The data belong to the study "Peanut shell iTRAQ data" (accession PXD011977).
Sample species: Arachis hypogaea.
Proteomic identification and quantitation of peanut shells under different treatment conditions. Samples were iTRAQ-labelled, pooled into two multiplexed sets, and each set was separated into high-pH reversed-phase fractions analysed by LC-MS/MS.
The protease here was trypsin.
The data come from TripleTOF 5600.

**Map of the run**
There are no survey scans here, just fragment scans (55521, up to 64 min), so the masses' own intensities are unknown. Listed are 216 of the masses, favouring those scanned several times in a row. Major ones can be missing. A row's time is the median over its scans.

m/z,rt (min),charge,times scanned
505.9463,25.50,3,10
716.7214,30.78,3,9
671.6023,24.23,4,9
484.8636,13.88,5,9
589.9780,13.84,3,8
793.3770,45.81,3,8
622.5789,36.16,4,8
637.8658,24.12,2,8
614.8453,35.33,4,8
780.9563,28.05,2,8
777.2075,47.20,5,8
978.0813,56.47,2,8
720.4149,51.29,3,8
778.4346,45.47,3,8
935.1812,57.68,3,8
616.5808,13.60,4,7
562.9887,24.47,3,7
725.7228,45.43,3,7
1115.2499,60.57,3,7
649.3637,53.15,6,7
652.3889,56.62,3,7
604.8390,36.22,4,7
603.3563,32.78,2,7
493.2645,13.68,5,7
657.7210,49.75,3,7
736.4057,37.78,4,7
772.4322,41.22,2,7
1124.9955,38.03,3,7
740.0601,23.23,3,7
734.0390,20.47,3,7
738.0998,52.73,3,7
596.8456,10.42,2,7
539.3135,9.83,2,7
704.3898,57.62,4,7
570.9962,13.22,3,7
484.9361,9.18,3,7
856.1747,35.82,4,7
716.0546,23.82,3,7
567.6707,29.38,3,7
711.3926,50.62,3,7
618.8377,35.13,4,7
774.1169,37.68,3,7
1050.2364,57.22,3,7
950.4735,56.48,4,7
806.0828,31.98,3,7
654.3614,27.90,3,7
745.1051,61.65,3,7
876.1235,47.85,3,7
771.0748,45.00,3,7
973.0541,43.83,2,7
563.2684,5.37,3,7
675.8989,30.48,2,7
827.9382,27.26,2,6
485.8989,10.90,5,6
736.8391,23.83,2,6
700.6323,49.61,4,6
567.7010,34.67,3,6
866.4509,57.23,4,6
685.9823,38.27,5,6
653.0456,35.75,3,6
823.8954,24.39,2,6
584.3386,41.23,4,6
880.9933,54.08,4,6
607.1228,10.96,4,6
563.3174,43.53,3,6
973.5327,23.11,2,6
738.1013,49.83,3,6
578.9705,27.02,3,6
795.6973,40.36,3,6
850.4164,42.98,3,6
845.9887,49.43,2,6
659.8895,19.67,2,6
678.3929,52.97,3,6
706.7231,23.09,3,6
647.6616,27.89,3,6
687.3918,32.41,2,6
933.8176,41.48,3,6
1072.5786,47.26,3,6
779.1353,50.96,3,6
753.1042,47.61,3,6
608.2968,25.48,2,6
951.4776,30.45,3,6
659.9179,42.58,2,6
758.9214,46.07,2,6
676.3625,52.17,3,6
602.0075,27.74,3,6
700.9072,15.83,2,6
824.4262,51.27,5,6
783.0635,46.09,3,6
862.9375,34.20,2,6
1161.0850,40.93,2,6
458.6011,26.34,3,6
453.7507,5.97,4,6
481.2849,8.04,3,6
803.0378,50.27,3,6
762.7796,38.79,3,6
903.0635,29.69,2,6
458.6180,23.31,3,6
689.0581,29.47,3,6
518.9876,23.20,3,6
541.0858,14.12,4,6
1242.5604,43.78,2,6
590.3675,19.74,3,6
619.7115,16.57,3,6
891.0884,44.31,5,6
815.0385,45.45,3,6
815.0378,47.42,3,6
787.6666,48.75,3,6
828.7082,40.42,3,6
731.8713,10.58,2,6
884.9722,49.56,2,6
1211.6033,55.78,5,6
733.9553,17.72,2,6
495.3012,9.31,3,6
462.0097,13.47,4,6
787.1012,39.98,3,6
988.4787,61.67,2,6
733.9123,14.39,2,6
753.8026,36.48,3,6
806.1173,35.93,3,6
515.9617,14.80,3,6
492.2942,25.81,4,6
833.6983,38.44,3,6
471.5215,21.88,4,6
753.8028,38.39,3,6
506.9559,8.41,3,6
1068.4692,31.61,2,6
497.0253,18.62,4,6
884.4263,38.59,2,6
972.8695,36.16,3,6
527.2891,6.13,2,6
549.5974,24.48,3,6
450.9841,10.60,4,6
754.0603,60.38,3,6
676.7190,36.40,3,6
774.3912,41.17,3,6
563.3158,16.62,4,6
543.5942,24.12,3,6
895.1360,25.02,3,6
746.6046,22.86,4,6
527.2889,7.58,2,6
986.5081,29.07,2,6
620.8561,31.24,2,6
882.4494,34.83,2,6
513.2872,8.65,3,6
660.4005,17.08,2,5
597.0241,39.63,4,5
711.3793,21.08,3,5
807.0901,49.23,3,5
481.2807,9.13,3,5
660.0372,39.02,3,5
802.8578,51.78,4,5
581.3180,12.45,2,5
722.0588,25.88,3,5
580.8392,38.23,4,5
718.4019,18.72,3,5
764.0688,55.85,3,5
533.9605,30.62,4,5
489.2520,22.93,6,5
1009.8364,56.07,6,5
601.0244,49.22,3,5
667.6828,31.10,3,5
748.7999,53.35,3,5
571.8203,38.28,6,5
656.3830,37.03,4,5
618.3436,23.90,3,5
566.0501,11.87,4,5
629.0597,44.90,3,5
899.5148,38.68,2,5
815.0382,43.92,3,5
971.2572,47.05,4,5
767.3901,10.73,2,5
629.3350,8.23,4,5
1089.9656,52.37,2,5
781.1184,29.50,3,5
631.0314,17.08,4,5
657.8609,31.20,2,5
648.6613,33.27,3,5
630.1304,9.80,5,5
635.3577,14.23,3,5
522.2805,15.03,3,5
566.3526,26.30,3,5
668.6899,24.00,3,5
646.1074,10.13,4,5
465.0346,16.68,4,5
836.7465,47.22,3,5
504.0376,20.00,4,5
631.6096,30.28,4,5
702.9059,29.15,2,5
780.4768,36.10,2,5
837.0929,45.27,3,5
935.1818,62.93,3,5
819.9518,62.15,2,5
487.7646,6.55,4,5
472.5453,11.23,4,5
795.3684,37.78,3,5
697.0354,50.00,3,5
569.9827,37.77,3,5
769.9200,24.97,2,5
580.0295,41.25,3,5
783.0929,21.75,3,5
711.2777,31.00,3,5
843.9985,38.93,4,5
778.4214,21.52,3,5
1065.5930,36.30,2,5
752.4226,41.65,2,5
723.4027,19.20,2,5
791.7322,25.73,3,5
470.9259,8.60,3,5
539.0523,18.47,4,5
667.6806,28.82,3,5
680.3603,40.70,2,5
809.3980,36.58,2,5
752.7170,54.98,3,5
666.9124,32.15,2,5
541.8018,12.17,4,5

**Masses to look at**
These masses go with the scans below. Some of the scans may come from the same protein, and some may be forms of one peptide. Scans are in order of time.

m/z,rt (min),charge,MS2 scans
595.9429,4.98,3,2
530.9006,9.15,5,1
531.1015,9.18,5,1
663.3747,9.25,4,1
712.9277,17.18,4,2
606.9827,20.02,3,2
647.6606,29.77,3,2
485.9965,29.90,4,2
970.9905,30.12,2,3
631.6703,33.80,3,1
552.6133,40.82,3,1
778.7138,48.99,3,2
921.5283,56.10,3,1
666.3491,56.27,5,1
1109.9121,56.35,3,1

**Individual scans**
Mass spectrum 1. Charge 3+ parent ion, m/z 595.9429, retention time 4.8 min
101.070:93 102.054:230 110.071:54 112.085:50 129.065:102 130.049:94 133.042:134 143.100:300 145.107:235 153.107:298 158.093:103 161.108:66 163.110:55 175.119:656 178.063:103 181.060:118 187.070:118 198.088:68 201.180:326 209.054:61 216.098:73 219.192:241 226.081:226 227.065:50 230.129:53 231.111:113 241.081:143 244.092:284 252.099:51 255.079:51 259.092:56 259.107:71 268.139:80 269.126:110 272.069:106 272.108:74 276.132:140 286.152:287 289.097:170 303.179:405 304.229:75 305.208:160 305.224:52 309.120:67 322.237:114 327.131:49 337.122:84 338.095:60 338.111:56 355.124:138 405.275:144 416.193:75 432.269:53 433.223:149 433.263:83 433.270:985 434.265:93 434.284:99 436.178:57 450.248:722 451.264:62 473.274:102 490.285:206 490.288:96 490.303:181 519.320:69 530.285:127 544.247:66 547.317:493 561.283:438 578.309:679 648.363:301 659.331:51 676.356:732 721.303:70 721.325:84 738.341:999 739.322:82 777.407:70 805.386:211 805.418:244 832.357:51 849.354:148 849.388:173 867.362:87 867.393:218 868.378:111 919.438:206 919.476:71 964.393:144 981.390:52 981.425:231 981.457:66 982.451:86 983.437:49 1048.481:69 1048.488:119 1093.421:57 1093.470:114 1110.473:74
Peak labels: y1 at 175.12, y2 at 303.18, y3 at 450.25, y4 at 578.31, y5 at 738.34, y6 at 867.39, y7 at 981.43, y8 at 1110.47, b1 at 433.27, b2 at 490.29, b3 at 547.32, b4 at 676.36, b5 at 805.39, b6 at 919.44, b7 at 1048.49, y1-NH3 at 158.09, y2-NH3 at 286.15, y3-NH3 at 433.22, y4-NH3 at 561.28, y5-NH3 at 721.30, y6-H2O at 849.35, y7-NH3 at 964.39, y8-NH3 at 1093.42, b2-NH3 at 473.27, b3-NH3 at 530.29, b4-NH3 at 659.33, a1 at 405.28, a3 at 519.32, a4 at 648.36, a5 at 777.41, GE internal at 187.07, EN-CO internal at 216.10, EN-H2O internal at 226.08, EE-H2O internal at 241.08, EN internal at 244.09, EE internal at 259.09, C[+57.0215]Q internal at 289.10, immonium Q at 101.07, immonium E at 102.05, immonium C(cam) at 133.04
Best match: [+304.2054]-QGGEENEC[+57.0215]QFQR, very high
Source protein: Iso-Ara h3 (Q0GM57)

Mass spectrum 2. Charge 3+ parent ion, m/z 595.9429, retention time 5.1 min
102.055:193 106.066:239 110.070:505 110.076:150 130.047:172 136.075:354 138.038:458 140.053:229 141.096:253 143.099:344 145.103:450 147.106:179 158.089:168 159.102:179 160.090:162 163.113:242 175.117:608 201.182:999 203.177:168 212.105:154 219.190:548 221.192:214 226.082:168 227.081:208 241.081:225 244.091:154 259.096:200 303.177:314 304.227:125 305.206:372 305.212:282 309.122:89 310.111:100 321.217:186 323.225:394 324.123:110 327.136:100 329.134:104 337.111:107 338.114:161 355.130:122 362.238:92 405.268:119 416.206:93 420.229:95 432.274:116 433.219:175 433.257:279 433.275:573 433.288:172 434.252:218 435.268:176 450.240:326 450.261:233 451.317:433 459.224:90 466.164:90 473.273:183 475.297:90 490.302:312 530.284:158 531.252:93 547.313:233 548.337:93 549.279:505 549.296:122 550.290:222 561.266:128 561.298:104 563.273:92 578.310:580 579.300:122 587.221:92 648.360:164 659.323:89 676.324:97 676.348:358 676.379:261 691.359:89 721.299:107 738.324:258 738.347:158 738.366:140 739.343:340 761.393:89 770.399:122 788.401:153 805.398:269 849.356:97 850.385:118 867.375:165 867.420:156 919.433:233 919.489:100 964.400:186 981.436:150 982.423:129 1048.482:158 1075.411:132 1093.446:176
The same precursor as scan 1 and at about the same time. Recurring here: scan 1's b7, y1, y2, y3, y4, y5, y6 and y7.
Peak labels: y1 at 175.12, y2 at 303.18, y3 at 450.24, y4 at 578.31, y5 at 738.32, y6 at 867.38, y7 at 981.44, b1 at 433.28, b2 at 490.30, b3 at 547.31, b4 at 676.35, b5 at 805.40, b6 at 919.43, b7 at 1048.48, y3-NH3 at 433.22, y5-NH3 at 721.30, y6-H2O at 849.36, y7-NH3 at 964.40, y8-NH3 at 1093.45, b2-NH3 at 473.27, b3-NH3 at 530.28, b4-NH3 at 659.32, a1 at 405.27, a4 at 648.36, GGE-H2O internal at 226.08, GGE internal at 244.09, immonium E at 102.06, tag ion at 305.21
Best match: [+304.2054]-QGGEENEC[+57.0215]QFQR, very high
Source protein: Iso-Ara h3 (Q0GM57)

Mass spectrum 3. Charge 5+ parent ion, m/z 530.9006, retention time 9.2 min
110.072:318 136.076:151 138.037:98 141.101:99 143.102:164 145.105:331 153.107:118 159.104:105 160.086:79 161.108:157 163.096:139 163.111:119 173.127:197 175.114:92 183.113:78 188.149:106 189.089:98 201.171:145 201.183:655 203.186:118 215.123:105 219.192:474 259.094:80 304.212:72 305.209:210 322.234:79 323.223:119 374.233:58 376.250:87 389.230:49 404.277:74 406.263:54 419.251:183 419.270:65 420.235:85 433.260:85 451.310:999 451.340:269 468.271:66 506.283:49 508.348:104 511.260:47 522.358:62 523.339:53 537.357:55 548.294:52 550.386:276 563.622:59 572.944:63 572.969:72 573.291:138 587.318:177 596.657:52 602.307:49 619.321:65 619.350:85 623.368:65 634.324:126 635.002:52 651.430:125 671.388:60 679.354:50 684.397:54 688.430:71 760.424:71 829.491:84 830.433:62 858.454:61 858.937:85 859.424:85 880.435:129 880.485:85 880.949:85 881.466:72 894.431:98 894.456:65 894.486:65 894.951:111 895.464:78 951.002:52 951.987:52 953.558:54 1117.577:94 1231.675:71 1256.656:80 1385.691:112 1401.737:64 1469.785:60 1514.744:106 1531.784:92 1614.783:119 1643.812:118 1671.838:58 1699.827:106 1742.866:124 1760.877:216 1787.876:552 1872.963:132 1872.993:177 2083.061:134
Peak labels: y1 at 451.31, y2 at 550.39, y3 at 651.43, b1 at 419.25, b3 at 688.43, b7 at 1117.58, b10 at 1531.78, b10^3 at 511.26, b11^2 at 830.43, b12^2 at 858.94, b12^3 at 572.94, b13 at 1787.88, b13^2 at 894.46, b14^2 at 951.00, b14^3 at 634.32, y13-NH3^2 at 880.49, b8-NH3 at 1256.66, b9-NH3 at 1385.69, b10-NH3 at 1514.74, b12-NH3 at 1699.83, b16-H2O at 2083.06, tag ion at 305.21, b13^2 iso1 at 894.95
Best match: [+304.2054]-NLRGENEREEQGAIVTVK[+304.2054], very high
Source protein: Iso-Ara h3 (Q0GM57)

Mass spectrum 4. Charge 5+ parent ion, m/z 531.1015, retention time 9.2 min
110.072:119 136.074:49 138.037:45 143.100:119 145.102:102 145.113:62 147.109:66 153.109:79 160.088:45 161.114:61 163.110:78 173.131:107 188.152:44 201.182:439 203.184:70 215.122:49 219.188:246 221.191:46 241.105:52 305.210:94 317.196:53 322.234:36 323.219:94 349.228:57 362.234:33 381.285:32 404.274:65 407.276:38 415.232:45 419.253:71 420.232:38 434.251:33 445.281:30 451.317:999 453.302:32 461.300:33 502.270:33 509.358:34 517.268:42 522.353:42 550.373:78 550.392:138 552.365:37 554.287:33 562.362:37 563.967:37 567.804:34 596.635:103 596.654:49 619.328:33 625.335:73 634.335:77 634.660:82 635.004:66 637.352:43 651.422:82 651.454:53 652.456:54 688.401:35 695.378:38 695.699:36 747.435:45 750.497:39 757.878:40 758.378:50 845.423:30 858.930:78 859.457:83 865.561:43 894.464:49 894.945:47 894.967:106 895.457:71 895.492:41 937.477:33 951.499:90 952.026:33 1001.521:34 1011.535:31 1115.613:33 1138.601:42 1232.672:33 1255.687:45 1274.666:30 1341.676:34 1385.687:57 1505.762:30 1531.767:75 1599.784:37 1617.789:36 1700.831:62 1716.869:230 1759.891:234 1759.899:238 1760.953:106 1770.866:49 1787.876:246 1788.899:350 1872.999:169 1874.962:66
Peak labels: y1 at 451.32, y2 at 550.39, y3 at 651.42, y4 at 750.50, b1 at 419.25, b8^2 at 637.35, b10 at 1531.77, b12 at 1716.87, b12^2 at 858.93, b13 at 1787.88, b13^2 at 894.46, b13^3 at 596.64, b14^3 at 634.34, b8-H2O at 1255.69, b9-NH3 at 1385.69, b10-NH3^2 at 757.88, b13-NH3 at 1770.87, a13 at 1759.89, tag ion at 305.21, b10-NH3^2 iso1 at 758.38, b13^2 iso1 at 894.97
Best match: [+304.2054]-NLRGENEREEQGAIVTVK[+304.2054] selected as M+1, high
Source protein: Iso-Ara h3 (Q0GM57)

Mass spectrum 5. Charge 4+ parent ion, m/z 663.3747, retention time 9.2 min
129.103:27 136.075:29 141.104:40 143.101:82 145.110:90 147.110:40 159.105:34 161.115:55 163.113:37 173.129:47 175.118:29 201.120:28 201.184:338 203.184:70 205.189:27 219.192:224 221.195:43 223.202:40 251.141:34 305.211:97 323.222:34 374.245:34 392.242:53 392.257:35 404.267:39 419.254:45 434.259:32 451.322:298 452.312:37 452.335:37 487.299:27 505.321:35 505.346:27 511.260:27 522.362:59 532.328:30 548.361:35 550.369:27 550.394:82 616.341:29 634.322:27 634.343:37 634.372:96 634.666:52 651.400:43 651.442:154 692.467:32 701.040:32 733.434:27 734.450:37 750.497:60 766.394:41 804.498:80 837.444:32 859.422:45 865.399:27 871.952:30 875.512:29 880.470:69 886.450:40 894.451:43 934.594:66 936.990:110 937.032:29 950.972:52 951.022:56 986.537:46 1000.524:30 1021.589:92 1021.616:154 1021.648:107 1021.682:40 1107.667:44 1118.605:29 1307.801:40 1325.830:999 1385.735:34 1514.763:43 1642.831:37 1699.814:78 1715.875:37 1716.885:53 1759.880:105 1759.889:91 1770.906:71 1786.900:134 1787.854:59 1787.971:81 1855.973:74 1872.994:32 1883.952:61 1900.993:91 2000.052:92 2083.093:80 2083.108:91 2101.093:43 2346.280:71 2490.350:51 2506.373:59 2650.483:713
The same neutral mass as scan 3, at another charge and at about the same time. Recurring here: scan 3's b1, b10^3, b13^2, b14^3, y1, y2 and y3.
Peak labels: y1 at 451.32, y2 at 550.39, y3 at 651.44, y4 at 750.50, b1 at 419.25, b10^2 at 766.39, b10^3 at 511.26, b12 at 1716.89, b13^2 at 894.45, b14 at 1900.99, b14^3 at 634.32, b15 at 2000.05, b15^2 at 1000.52, b16 at 2101.09, b16^3 at 701.04, y13-NH3^2 at 880.47, b9-NH3 at 1385.74, b10-NH3 at 1514.76, b11-NH3 at 1642.83, b12-NH3 at 1699.81, b14-NH3 at 1883.95, b16-H2O at 2083.09, a14 at 1872.99, prec at 2650.48
Best match: [+304.2054]-NLRGENEREEQGAIVTVK[+304.2054], high
Source protein: Iso-Ara h3 (Q0GM57)

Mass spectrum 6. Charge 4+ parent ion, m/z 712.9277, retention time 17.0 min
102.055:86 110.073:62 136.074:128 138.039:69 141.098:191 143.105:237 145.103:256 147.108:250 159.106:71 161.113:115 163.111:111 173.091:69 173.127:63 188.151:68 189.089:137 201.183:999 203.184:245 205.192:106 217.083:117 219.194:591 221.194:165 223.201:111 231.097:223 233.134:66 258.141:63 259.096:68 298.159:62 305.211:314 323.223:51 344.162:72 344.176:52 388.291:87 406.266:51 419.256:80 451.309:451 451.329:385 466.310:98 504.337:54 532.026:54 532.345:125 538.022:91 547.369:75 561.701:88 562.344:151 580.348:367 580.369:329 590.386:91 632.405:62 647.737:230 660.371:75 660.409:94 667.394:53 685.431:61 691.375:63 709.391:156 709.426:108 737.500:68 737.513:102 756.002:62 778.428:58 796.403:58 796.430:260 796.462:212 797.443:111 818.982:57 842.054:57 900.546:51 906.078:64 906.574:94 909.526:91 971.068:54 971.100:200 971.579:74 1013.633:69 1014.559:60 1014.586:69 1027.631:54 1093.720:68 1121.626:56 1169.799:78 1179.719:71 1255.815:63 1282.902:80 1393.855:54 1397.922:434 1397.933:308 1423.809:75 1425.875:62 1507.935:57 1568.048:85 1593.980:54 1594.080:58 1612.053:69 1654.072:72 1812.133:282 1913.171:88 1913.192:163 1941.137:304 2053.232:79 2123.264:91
Peak labels: y1 at 451.31, y2 at 580.37, y3 at 709.39, y4 at 796.43, y5 at 909.53, b1 at 737.51, b6^2 at 842.05, b6^3 at 561.70, b7 at 1812.13, b7^2 at 906.57, y2-H2O at 562.34, y3-H2O at 691.38, y4-H2O at 778.43, b10-NH3 at 2123.26, immonium E at 102.06, tag ion at 305.21
Best match: [+304.2054]-K[+304.2054]LTK[+304.2054]LWEQLSEEK[+304.2054], high
Source protein: glutathione transferase (Ahy_A02g007005, A0A445EB84)

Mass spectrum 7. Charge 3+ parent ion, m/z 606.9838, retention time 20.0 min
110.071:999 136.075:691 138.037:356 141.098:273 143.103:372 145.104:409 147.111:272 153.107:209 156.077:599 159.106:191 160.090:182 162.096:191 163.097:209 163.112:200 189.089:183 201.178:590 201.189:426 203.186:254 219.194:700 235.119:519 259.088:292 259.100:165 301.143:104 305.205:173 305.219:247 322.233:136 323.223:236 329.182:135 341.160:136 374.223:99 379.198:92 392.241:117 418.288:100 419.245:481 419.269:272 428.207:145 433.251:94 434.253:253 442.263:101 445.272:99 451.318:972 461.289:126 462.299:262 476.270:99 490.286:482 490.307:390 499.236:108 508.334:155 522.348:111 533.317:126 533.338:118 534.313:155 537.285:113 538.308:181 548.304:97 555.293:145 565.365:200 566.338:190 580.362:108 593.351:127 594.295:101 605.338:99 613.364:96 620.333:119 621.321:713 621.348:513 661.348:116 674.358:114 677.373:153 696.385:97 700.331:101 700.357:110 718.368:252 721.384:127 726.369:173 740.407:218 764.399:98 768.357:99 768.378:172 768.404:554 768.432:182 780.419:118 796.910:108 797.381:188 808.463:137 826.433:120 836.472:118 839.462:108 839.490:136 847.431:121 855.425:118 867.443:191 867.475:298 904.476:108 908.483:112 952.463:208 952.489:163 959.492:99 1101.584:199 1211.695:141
Peak labels: y1 at 156.08, y3 at 341.16, y5 at 555.29, y7 at 855.43, y7^2 at 428.21, y8 at 952.46, b2 at 490.29, b3 at 621.32, b4 at 768.40, b5 at 867.48, b7 at 1101.58, b11^2 at 796.91, y5-H2O at 537.29, y6-H2O at 700.33, a2 at 462.30, a4 at 740.41, TLN internal at 329.18, immonium H at 110.07, immonium Y at 136.08
Best match: [+304.2054]-NAMFVPHYTLNAH, very high
Source protein: Iso-Ara h3 (Q0GM57)

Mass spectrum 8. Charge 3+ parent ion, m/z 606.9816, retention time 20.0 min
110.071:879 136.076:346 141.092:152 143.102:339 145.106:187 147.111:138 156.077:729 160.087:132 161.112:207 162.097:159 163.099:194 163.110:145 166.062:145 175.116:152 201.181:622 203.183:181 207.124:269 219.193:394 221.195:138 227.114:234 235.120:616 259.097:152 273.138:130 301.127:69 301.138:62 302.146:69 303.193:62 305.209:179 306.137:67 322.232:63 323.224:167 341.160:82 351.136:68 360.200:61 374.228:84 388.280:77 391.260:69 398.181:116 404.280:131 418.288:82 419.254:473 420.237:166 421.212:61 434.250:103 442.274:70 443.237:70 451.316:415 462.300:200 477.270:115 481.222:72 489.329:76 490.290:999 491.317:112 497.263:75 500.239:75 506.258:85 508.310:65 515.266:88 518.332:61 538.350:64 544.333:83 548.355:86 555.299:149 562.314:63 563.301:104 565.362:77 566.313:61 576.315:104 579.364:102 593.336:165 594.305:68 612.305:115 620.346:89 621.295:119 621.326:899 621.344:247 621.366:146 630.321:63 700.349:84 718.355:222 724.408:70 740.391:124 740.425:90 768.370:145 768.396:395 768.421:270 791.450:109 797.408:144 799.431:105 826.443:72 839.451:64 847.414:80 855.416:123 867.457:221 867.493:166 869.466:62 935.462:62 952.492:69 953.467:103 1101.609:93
Same precursor as scan 7 and at about the same time. The peaks in common include that scan's b2, b3, b4, b5, y1, y3, y5 and y7.
Peak labels: y1 at 156.08, y2 at 227.11, y3 at 341.16, y5 at 555.30, y6 at 718.36, y7 at 855.42, b1 at 419.25, b2 at 490.29, b3 at 621.33, b4 at 768.40, b5 at 867.46, y6-H2O at 700.35, a1 at 391.26, a2 at 462.30, a3 at 593.34, PHY internal at 398.18, immonium H at 110.07, immonium Y at 136.08
Best match: [+304.2054]-NAMFVPHYTLNAH, very high
Source protein: Iso-Ara h3 (Q0GM57)

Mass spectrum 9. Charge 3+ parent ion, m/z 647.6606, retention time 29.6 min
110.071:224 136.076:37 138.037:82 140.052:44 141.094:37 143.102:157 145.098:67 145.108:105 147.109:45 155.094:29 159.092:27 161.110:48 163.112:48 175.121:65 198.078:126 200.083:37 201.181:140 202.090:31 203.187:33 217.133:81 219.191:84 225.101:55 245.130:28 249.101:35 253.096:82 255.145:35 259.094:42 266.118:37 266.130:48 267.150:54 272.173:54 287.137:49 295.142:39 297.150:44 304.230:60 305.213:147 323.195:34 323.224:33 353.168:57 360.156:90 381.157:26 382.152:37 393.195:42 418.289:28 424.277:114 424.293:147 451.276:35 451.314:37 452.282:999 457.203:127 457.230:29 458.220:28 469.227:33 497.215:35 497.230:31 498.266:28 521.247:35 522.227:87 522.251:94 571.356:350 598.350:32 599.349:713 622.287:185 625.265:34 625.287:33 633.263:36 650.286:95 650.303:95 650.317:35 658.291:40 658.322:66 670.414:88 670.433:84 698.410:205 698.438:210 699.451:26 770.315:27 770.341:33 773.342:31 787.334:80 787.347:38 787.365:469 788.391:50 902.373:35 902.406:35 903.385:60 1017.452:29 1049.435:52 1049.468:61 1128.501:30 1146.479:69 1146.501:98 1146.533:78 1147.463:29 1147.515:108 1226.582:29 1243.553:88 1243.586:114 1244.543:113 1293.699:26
Peak labels: y4 at 522.23, y5 at 650.29, y6 at 787.35, y7 at 902.37, y8 at 1049.44, y9 at 1146.50, y10 at 1243.55, y10^2 at 622.29, y12^3 at 497.23, b1 at 452.28, b2 at 599.35, b3 at 698.41, y2-NH3 at 287.14, y5-NH3 at 633.26, y6-NH3 at 770.32, y9-H2O at 1128.50, a1 at 424.29, a2 at 571.36, a3 at 670.41, PFD internal at 360.16, PPFD internal at 457.20, PFDH internal at 497.22, PFDHQ internal at 625.27, immonium H at 110.07, tag ion at 305.21
Best match: [+304.2054]-FFVPPFDHQSMRE, very high
Source protein: Iso-Ara h3 (Q0GM57)

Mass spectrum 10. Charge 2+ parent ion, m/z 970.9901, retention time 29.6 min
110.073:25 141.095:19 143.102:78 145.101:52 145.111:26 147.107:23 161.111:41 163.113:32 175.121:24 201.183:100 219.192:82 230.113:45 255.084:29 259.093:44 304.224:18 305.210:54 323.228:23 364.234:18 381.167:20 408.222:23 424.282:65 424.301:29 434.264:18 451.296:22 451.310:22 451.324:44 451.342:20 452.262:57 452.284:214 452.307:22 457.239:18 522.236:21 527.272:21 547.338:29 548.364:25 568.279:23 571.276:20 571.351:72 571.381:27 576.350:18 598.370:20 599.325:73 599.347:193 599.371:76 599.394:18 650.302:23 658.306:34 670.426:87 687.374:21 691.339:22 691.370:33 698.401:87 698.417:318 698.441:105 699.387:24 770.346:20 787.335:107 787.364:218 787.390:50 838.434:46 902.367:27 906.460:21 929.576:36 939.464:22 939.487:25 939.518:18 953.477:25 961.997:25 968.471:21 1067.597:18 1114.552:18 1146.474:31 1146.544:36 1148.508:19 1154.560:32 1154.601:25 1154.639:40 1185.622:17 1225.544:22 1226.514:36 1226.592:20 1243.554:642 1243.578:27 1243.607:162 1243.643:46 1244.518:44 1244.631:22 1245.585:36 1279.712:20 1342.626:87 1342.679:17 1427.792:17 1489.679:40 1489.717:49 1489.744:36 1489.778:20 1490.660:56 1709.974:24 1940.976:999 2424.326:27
The same neutral mass as scan 9, at another charge and at about the same time. The peaks in common include scan 9's b1, b2, b3, y4, y6, y7 and y10.
Peak labels: y4 at 522.24, y5 at 650.30, y6 at 787.36, y7 at 902.37, y10 at 1243.55, y11 at 1342.63, y12 at 1489.68, b1 at 452.28, b2 at 599.35, b3 at 698.42, b7 at 1154.60, y10-H2O at 1225.54, y10-NH3 at 1226.51, b10-NH3 at 1489.74, a1 at 424.28, a2 at 571.35, a3 at 670.43, prec-H2O^2 at 962.00, prec at 1940.98, immonium H at 110.07
Best match: [+304.2054]-FFVPPFDHQSMRE, very high
Source protein: Iso-Ara h3 (Q0GM57)

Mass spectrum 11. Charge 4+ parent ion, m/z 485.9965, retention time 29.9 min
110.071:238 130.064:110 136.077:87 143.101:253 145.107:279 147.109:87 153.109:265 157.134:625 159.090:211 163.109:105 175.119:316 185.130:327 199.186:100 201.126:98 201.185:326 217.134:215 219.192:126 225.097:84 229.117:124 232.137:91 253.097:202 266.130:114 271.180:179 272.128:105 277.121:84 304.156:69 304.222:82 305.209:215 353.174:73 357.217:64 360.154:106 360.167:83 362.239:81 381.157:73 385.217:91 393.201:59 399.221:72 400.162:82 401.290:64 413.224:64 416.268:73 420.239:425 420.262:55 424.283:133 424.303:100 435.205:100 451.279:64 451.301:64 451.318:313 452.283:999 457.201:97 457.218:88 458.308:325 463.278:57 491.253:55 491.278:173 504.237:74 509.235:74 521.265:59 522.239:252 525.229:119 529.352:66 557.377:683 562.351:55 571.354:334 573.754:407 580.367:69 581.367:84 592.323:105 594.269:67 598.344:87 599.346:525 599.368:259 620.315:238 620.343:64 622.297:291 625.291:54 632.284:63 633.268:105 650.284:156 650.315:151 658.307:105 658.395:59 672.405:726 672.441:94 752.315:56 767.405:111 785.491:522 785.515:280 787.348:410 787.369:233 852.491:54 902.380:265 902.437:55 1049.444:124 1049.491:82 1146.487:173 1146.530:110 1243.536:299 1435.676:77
The same neutral mass as scan 9, in a different charge state and at about the same time. The peaks in common include scan 9's b2, y4, y5, y6, y7, y8, y9 and y10.
Peak labels: y2 at 304.16, y3 at 435.21, y4 at 522.24, y5 at 650.28, y6 at 787.35, y7 at 902.38, y8 at 1049.44, y8^2 at 525.23, y9 at 1146.49, y9^2 at 573.75, y10 at 1243.54, b1 at 452.28, b2 at 599.35, y5-H2O at 632.28, y5-NH3 at 633.27, a1 at 424.28, a2 at 571.35, PFD internal at 360.15, FDH internal at 400.16, PPFDH internal at 594.27, immonium H at 110.07, tag ion at 305.21
Best match: [+304.2054]-FFVPPFDHQSMRE, very high
Source protein: Iso-Ara h3 (Q0GM57)

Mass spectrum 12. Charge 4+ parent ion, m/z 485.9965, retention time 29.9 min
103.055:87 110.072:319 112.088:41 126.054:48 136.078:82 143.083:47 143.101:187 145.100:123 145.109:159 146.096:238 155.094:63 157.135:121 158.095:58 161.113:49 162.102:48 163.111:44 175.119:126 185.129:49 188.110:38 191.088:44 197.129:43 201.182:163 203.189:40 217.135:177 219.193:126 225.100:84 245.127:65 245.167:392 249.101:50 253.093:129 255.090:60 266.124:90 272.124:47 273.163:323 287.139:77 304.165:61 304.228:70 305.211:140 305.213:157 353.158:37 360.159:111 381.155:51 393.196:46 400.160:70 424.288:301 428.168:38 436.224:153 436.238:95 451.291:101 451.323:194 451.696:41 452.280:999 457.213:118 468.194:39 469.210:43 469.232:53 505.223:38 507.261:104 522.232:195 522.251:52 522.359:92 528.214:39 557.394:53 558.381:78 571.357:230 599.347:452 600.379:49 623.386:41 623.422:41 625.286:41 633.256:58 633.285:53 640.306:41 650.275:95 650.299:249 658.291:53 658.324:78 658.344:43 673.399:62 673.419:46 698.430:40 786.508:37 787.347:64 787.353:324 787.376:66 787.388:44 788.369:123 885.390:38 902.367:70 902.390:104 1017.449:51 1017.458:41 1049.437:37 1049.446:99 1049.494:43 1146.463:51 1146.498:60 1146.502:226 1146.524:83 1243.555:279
Same precursor as scan 11 and at about the same time. The peaks in common include that scan's b2, y4, y5, y6, y7, y8, y9 and y10.
Peak labels: y2 at 304.17, y4 at 522.23, y5 at 650.30, y6 at 787.35, y7 at 902.39, y7^2 at 451.70, y8 at 1049.45, y9 at 1146.50, y10 at 1243.56, b1 at 452.28, b2 at 599.35, b3 at 698.43, y2-NH3 at 287.14, y5-NH3 at 633.26, a1 at 424.29, a2 at 571.36, HQS internal at 353.16, PFD internal at 360.16, DHQ internal at 381.16, FDH internal at 400.16, immonium H at 110.07, immonium R-NH3 at 112.09, tag ion at 305.21
Best match: [+304.2054]-FFVPPFDHQSMRE, very high
Source protein: Iso-Ara h3 (Q0GM57)

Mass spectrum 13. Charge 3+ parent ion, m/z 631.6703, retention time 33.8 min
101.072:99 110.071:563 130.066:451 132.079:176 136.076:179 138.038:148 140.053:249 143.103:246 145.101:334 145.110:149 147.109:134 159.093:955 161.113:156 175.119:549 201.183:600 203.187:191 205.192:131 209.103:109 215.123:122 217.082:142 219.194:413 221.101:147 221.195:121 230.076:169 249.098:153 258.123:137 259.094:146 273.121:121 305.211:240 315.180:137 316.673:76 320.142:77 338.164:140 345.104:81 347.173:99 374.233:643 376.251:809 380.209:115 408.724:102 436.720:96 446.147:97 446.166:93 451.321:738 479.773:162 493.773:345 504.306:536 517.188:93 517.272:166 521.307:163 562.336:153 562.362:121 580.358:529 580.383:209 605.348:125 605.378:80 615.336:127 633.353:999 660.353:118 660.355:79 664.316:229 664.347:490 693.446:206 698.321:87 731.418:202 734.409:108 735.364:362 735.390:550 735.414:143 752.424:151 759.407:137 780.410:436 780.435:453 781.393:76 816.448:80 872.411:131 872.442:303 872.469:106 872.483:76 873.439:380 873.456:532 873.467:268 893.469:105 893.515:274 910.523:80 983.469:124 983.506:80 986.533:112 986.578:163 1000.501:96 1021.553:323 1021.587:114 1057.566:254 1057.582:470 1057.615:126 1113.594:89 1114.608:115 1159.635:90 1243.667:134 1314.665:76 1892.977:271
Peak labels: y1 at 175.12, y4 at 517.27, y5 at 664.35, y6 at 735.39, y7 at 872.44, y7^2 at 436.72, y8 at 1000.50, y9 at 1113.59, b1 at 376.25, b2 at 504.31, b3 at 633.35, b4 at 780.41, b5 at 893.52, b6 at 1021.55, b8^2 at 615.34, y2-NH3 at 273.12, y8-NH3 at 983.47, a3 at 605.35, a4 at 752.42, AFQ internal at 347.17, immonium Q at 101.07, immonium H at 110.07, tag ion at 305.21
Best match: [+304.2054]-AQEFLQHAFQVDR, very high
Source protein: Iso-Ara h3 (Q0GM57)

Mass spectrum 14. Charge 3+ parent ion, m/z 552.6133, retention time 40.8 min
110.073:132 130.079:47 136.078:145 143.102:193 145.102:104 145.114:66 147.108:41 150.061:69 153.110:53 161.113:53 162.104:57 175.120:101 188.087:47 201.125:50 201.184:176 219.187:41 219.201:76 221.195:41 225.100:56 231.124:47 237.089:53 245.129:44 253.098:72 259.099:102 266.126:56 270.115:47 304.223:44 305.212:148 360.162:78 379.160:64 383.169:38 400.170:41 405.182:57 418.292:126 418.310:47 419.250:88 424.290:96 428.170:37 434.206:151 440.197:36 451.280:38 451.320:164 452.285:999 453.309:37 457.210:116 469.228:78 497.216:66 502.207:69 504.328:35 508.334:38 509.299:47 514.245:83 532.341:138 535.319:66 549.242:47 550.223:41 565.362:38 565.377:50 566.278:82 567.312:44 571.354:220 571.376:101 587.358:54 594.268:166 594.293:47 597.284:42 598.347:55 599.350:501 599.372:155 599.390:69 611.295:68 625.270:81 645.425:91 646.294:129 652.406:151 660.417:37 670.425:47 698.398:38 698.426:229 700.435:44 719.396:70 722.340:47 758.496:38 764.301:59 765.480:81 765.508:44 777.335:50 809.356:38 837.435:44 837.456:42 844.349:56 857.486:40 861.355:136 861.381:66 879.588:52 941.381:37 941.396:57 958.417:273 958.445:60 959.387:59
Relative to scan 11, the neutral mass is about 285.14 Da lighter. Shared peaks include that scan's b1 and b2. Moved by the same mass: scan 11's y3 to 150.06 (y1 here), y6 to 502.21 (y4 here), y8 to 764.30 (y6 here), y9 to 861.36 (y7 here), y10 to 958.42 (y8 here).
Peak labels: y1 at 150.06, y2 at 237.09, y4 at 502.21, y6 at 764.30, y7 at 861.36, y8 at 958.42, b1 at 452.29, b2 at 599.35, b3 at 698.43, y8-NH3 at 941.38, y10-NH3^2 at 594.27, a1 at 424.29, a2 at 571.35, a3 at 670.43, PPFD internal at 457.21, PFDH internal at 497.22, PFDHQ internal at 625.27, immonium H at 110.07, tag ion at 305.21
Best match: [+304.2054]-FFVPPFDHQSM, very high
Source protein: Iso-Ara h3 (Q0GM57)

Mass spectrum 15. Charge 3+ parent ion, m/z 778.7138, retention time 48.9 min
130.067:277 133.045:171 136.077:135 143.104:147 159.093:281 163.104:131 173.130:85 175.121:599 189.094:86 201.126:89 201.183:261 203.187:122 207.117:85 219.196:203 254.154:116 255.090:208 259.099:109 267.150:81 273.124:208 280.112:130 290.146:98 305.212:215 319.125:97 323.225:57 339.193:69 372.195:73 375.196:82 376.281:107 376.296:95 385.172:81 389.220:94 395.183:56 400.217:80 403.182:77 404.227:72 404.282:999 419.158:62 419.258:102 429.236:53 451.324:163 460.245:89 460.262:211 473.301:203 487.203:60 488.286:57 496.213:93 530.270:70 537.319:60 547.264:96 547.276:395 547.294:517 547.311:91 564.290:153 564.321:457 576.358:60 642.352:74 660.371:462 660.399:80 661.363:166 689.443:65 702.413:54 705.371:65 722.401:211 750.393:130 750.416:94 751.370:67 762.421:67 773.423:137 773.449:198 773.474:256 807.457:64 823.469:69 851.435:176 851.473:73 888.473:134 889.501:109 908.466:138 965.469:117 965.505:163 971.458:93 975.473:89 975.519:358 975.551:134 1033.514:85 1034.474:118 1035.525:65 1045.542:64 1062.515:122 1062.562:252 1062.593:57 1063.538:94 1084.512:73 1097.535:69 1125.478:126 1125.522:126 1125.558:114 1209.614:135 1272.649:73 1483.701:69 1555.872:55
Peak labels: y1 at 175.12, y2 at 290.15, y3 at 389.22, y4 at 460.25, y5 at 547.28, y6 at 660.37, y7 at 773.45, y8 at 888.47, y9 at 975.52, y10 at 1062.56, y11 at 1209.61, y14 at 1483.70, b1 at 404.28, b2 at 564.32, b3 at 750.39, b4 at 851.44, b5 at 908.47, b6 at 965.47, b7 at 1125.52, y2-NH3 at 273.12, y3-NH3 at 372.20, y6-H2O at 642.35, a1 at 376.28, a3 at 722.40, LS-CO internal at 173.13, LS internal at 201.13, SSDI internal at 403.18, SDIL internal at 429.24, immonium C(cam) at 133.05, immonium W at 159.09, tag ion at 305.21
Best match: [+304.2054]-VC[+57.0215]WTGGC[+57.0215]FSSDILSAVDR, very high
Source protein: Subtilisin-like protease SBT1.3 (Ahy_B09g100183, A0A444XX17)

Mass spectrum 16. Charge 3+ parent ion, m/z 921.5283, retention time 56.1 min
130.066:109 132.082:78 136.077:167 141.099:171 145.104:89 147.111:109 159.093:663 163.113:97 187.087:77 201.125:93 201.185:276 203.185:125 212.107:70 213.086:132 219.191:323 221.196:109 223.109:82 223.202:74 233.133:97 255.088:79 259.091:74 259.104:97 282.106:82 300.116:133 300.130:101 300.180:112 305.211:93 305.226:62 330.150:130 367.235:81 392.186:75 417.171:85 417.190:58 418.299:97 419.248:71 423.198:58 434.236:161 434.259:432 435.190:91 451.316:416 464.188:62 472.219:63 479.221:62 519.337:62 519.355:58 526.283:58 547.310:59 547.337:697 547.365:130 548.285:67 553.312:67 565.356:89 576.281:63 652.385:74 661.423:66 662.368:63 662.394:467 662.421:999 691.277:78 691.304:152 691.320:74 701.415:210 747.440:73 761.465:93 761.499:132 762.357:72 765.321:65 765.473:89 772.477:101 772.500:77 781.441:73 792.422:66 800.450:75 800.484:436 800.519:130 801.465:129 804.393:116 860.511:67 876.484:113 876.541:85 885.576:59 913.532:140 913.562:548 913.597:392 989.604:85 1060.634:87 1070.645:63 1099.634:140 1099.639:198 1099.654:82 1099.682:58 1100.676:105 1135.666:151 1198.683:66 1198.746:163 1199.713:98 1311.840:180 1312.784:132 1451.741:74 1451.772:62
Peak labels: y1 at 451.32, y2 at 565.36, y3 at 662.42, y6 at 989.60, y10 at 1451.77, b1 at 434.26, b2 at 547.34, b4 at 701.42, b5 at 800.48, b6 at 913.56, b7 at 1099.64, a2 at 519.34, a6 at 885.58, LPGV internal at 367.24, PGVLW internal at 553.31, PGVLWV internal at 652.39, immonium Y at 136.08, immonium W at 159.09, tag ion at 305.21
Best match: [+304.2054]-ELPGVLWVLPDSYLDVPNK[+304.2054], very high
Source protein: MORF/ORRM1/DAG-like MORF domain-containing protein (Ahy_A01g001011, A0A445EM34)

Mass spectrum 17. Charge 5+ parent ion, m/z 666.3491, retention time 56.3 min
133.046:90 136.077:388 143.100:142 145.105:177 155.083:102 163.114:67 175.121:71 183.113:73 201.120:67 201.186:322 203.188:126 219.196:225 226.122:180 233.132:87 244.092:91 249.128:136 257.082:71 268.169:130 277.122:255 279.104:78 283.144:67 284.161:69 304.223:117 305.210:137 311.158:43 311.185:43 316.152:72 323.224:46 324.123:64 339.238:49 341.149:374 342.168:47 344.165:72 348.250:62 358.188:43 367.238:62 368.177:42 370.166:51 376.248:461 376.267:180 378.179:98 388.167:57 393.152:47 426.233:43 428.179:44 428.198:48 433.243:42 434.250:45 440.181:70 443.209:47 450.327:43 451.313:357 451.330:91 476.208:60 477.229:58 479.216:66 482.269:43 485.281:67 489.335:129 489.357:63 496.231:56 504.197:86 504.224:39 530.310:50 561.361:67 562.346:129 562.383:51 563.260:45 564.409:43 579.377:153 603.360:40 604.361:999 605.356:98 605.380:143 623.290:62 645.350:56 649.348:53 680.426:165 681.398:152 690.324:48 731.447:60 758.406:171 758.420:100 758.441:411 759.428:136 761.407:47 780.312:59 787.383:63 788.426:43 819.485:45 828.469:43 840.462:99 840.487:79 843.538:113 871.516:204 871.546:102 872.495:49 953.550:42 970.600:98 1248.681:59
Peak labels: y1 at 451.31, y2 at 579.38, y3 at 680.43, y4 at 840.46, y5 at 953.55, b1 at 376.25, b2 at 489.34, b3 at 604.36, b5 at 758.44, b6 at 871.52, b7 at 970.60, b9 at 1248.68, y2-NH3 at 562.35, a1 at 348.25, DIS internal at 316.15, PQD internal at 341.15, ISPQ internal at 426.23, SPQD internal at 428.18, GLVY internal at 433.24, YFE internal at 440.18, YDIS internal at 479.22, immonium Y at 136.08
Best match: [+304.2054]-ALDPGLVYDISPQDYFEFLC[+57.0215]TQK[+304.2054], very high
Source protein: Subtilisin-like protease SBT1.3 (Ahy_B09g100183, A0A444XX17)

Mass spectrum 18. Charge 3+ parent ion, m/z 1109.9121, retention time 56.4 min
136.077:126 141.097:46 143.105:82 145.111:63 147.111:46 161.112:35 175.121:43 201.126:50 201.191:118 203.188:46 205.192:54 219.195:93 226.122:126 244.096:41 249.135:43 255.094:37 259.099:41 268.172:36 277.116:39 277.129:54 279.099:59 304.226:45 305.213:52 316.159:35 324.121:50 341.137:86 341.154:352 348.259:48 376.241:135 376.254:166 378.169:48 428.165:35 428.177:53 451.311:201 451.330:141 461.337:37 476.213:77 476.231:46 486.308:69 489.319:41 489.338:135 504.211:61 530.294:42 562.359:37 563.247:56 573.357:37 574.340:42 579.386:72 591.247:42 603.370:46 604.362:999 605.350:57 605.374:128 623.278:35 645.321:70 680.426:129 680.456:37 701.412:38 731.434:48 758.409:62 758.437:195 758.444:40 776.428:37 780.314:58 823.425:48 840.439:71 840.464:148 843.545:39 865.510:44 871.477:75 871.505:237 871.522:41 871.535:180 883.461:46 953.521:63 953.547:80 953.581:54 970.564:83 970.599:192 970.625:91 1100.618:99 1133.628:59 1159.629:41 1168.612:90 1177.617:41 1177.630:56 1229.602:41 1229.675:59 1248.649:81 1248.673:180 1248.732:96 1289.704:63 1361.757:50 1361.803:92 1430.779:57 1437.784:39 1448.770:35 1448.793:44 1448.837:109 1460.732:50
The same neutral mass as scan 17, at another charge and at about the same time. Recurring here: scan 17's b6, b7, b9, y1, y2, y3, y4 and y5.
Peak labels: y1 at 451.31, y2 at 579.39, y3 at 680.43, y4 at 840.46, y5 at 953.55, y6 at 1100.62, b1 at 376.25, b2 at 489.34, b3 at 604.36, b4 at 701.41, b5 at 758.44, b6 at 871.52, b7 at 970.60, b8 at 1133.63, b9 at 1248.67, b10 at 1361.76, b11 at 1448.79, y2-NH3 at 562.36, y4-NH3 at 823.43, b11-H2O at 1430.78, a1 at 348.26, a2 at 461.34, VYD internal at 378.17, SPQD internal at 428.18, PQDY internal at 504.21, PGLVYD internal at 645.32, immonium Y at 136.08, tag ion at 305.21
Best match: [+304.2054]-ALDPGLVYDISPQDYFEFLC[+57.0215]TQK[+304.2054], very high
Source protein: Subtilisin-like protease SBT1.3 (Ahy_B09g100183, A0A444XX17)

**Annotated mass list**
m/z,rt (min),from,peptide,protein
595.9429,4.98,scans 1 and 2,[+304.2054]-QGGEENEC[+57.0215]QFQR,Iso-Ara h3 (Q0GM57)
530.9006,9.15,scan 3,[+304.2054]-NLRGENEREEQGAIVTVK[+304.2054],Iso-Ara h3 (Q0GM57)
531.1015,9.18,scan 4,[+304.2054]-NLRGENEREEQGAIVTVK[+304.2054] selected as M+1,Iso-Ara h3 (Q0GM57)
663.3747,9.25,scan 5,[+304.2054]-NLRGENEREEQGAIVTVK[+304.2054],Iso-Ara h3 (Q0GM57)
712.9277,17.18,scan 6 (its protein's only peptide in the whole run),[+304.2054]-K[+304.2054]LTK[+304.2054]LWEQLSEEK[+304.2054],glutathione transferase (A0A445EB84) (rests on one peptide)
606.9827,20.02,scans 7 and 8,[+304.2054]-NAMFVPHYTLNAH,Iso-Ara h3 (Q0GM57)
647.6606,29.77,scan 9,[+304.2054]-FFVPPFDHQSMRE,Iso-Ara h3 (Q0GM57)
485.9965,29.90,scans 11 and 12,[+304.2054]-FFVPPFDHQSMRE,Iso-Ara h3 (Q0GM57)
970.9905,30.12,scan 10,[+304.2054]-FFVPPFDHQSMRE,Iso-Ara h3 (Q0GM57)
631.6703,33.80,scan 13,[+304.2054]-AQEFLQHAFQVDR,Iso-Ara h3 (Q0GM57)
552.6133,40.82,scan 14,[+304.2054]-FFVPPFDHQSM,Iso-Ara h3 (Q0GM57)
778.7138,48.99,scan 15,[+304.2054]-VC[+57.0215]WTGGC[+57.0215]FSSDILSAVDR,Subtilisin-like protease SBT1.3 (A0A444XX17)
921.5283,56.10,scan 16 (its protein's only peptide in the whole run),[+304.2054]-ELPGVLWVLPDSYLDVPNK[+304.2054],MORF/ORRM1/DAG-like MORF domain-containing protein (A0A445EM34) (rests on one peptide)
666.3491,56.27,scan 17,[+304.2054]-ALDPGLVYDISPQDYFEFLC[+57.0215]TQK[+304.2054],Subtilisin-like protease SBT1.3 (A0A444XX17)
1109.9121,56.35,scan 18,[+304.2054]-ALDPGLVYDISPQDYFEFLC[+57.0215]TQK[+304.2054],Subtilisin-like protease SBT1.3 (A0A444XX17)

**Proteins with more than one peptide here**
- Scans 1, 2, 3, 4, 5, 7, 8, 9, 10, 11, 12, 13 and 14: 6 peptides of Iso-Ara h3 (Q0GM57). These scans cover residues 25-36, 245-257, 262-279, 383-395 and 498-510 of its 512 residues.
- Scans 15, 17 and 18: 2 peptides of Subtilisin-like protease SBT1.3 (Ahy_B09g100183, A0A444XX17). These scans cover residues 271-288 and 633-655 of its 785 residues.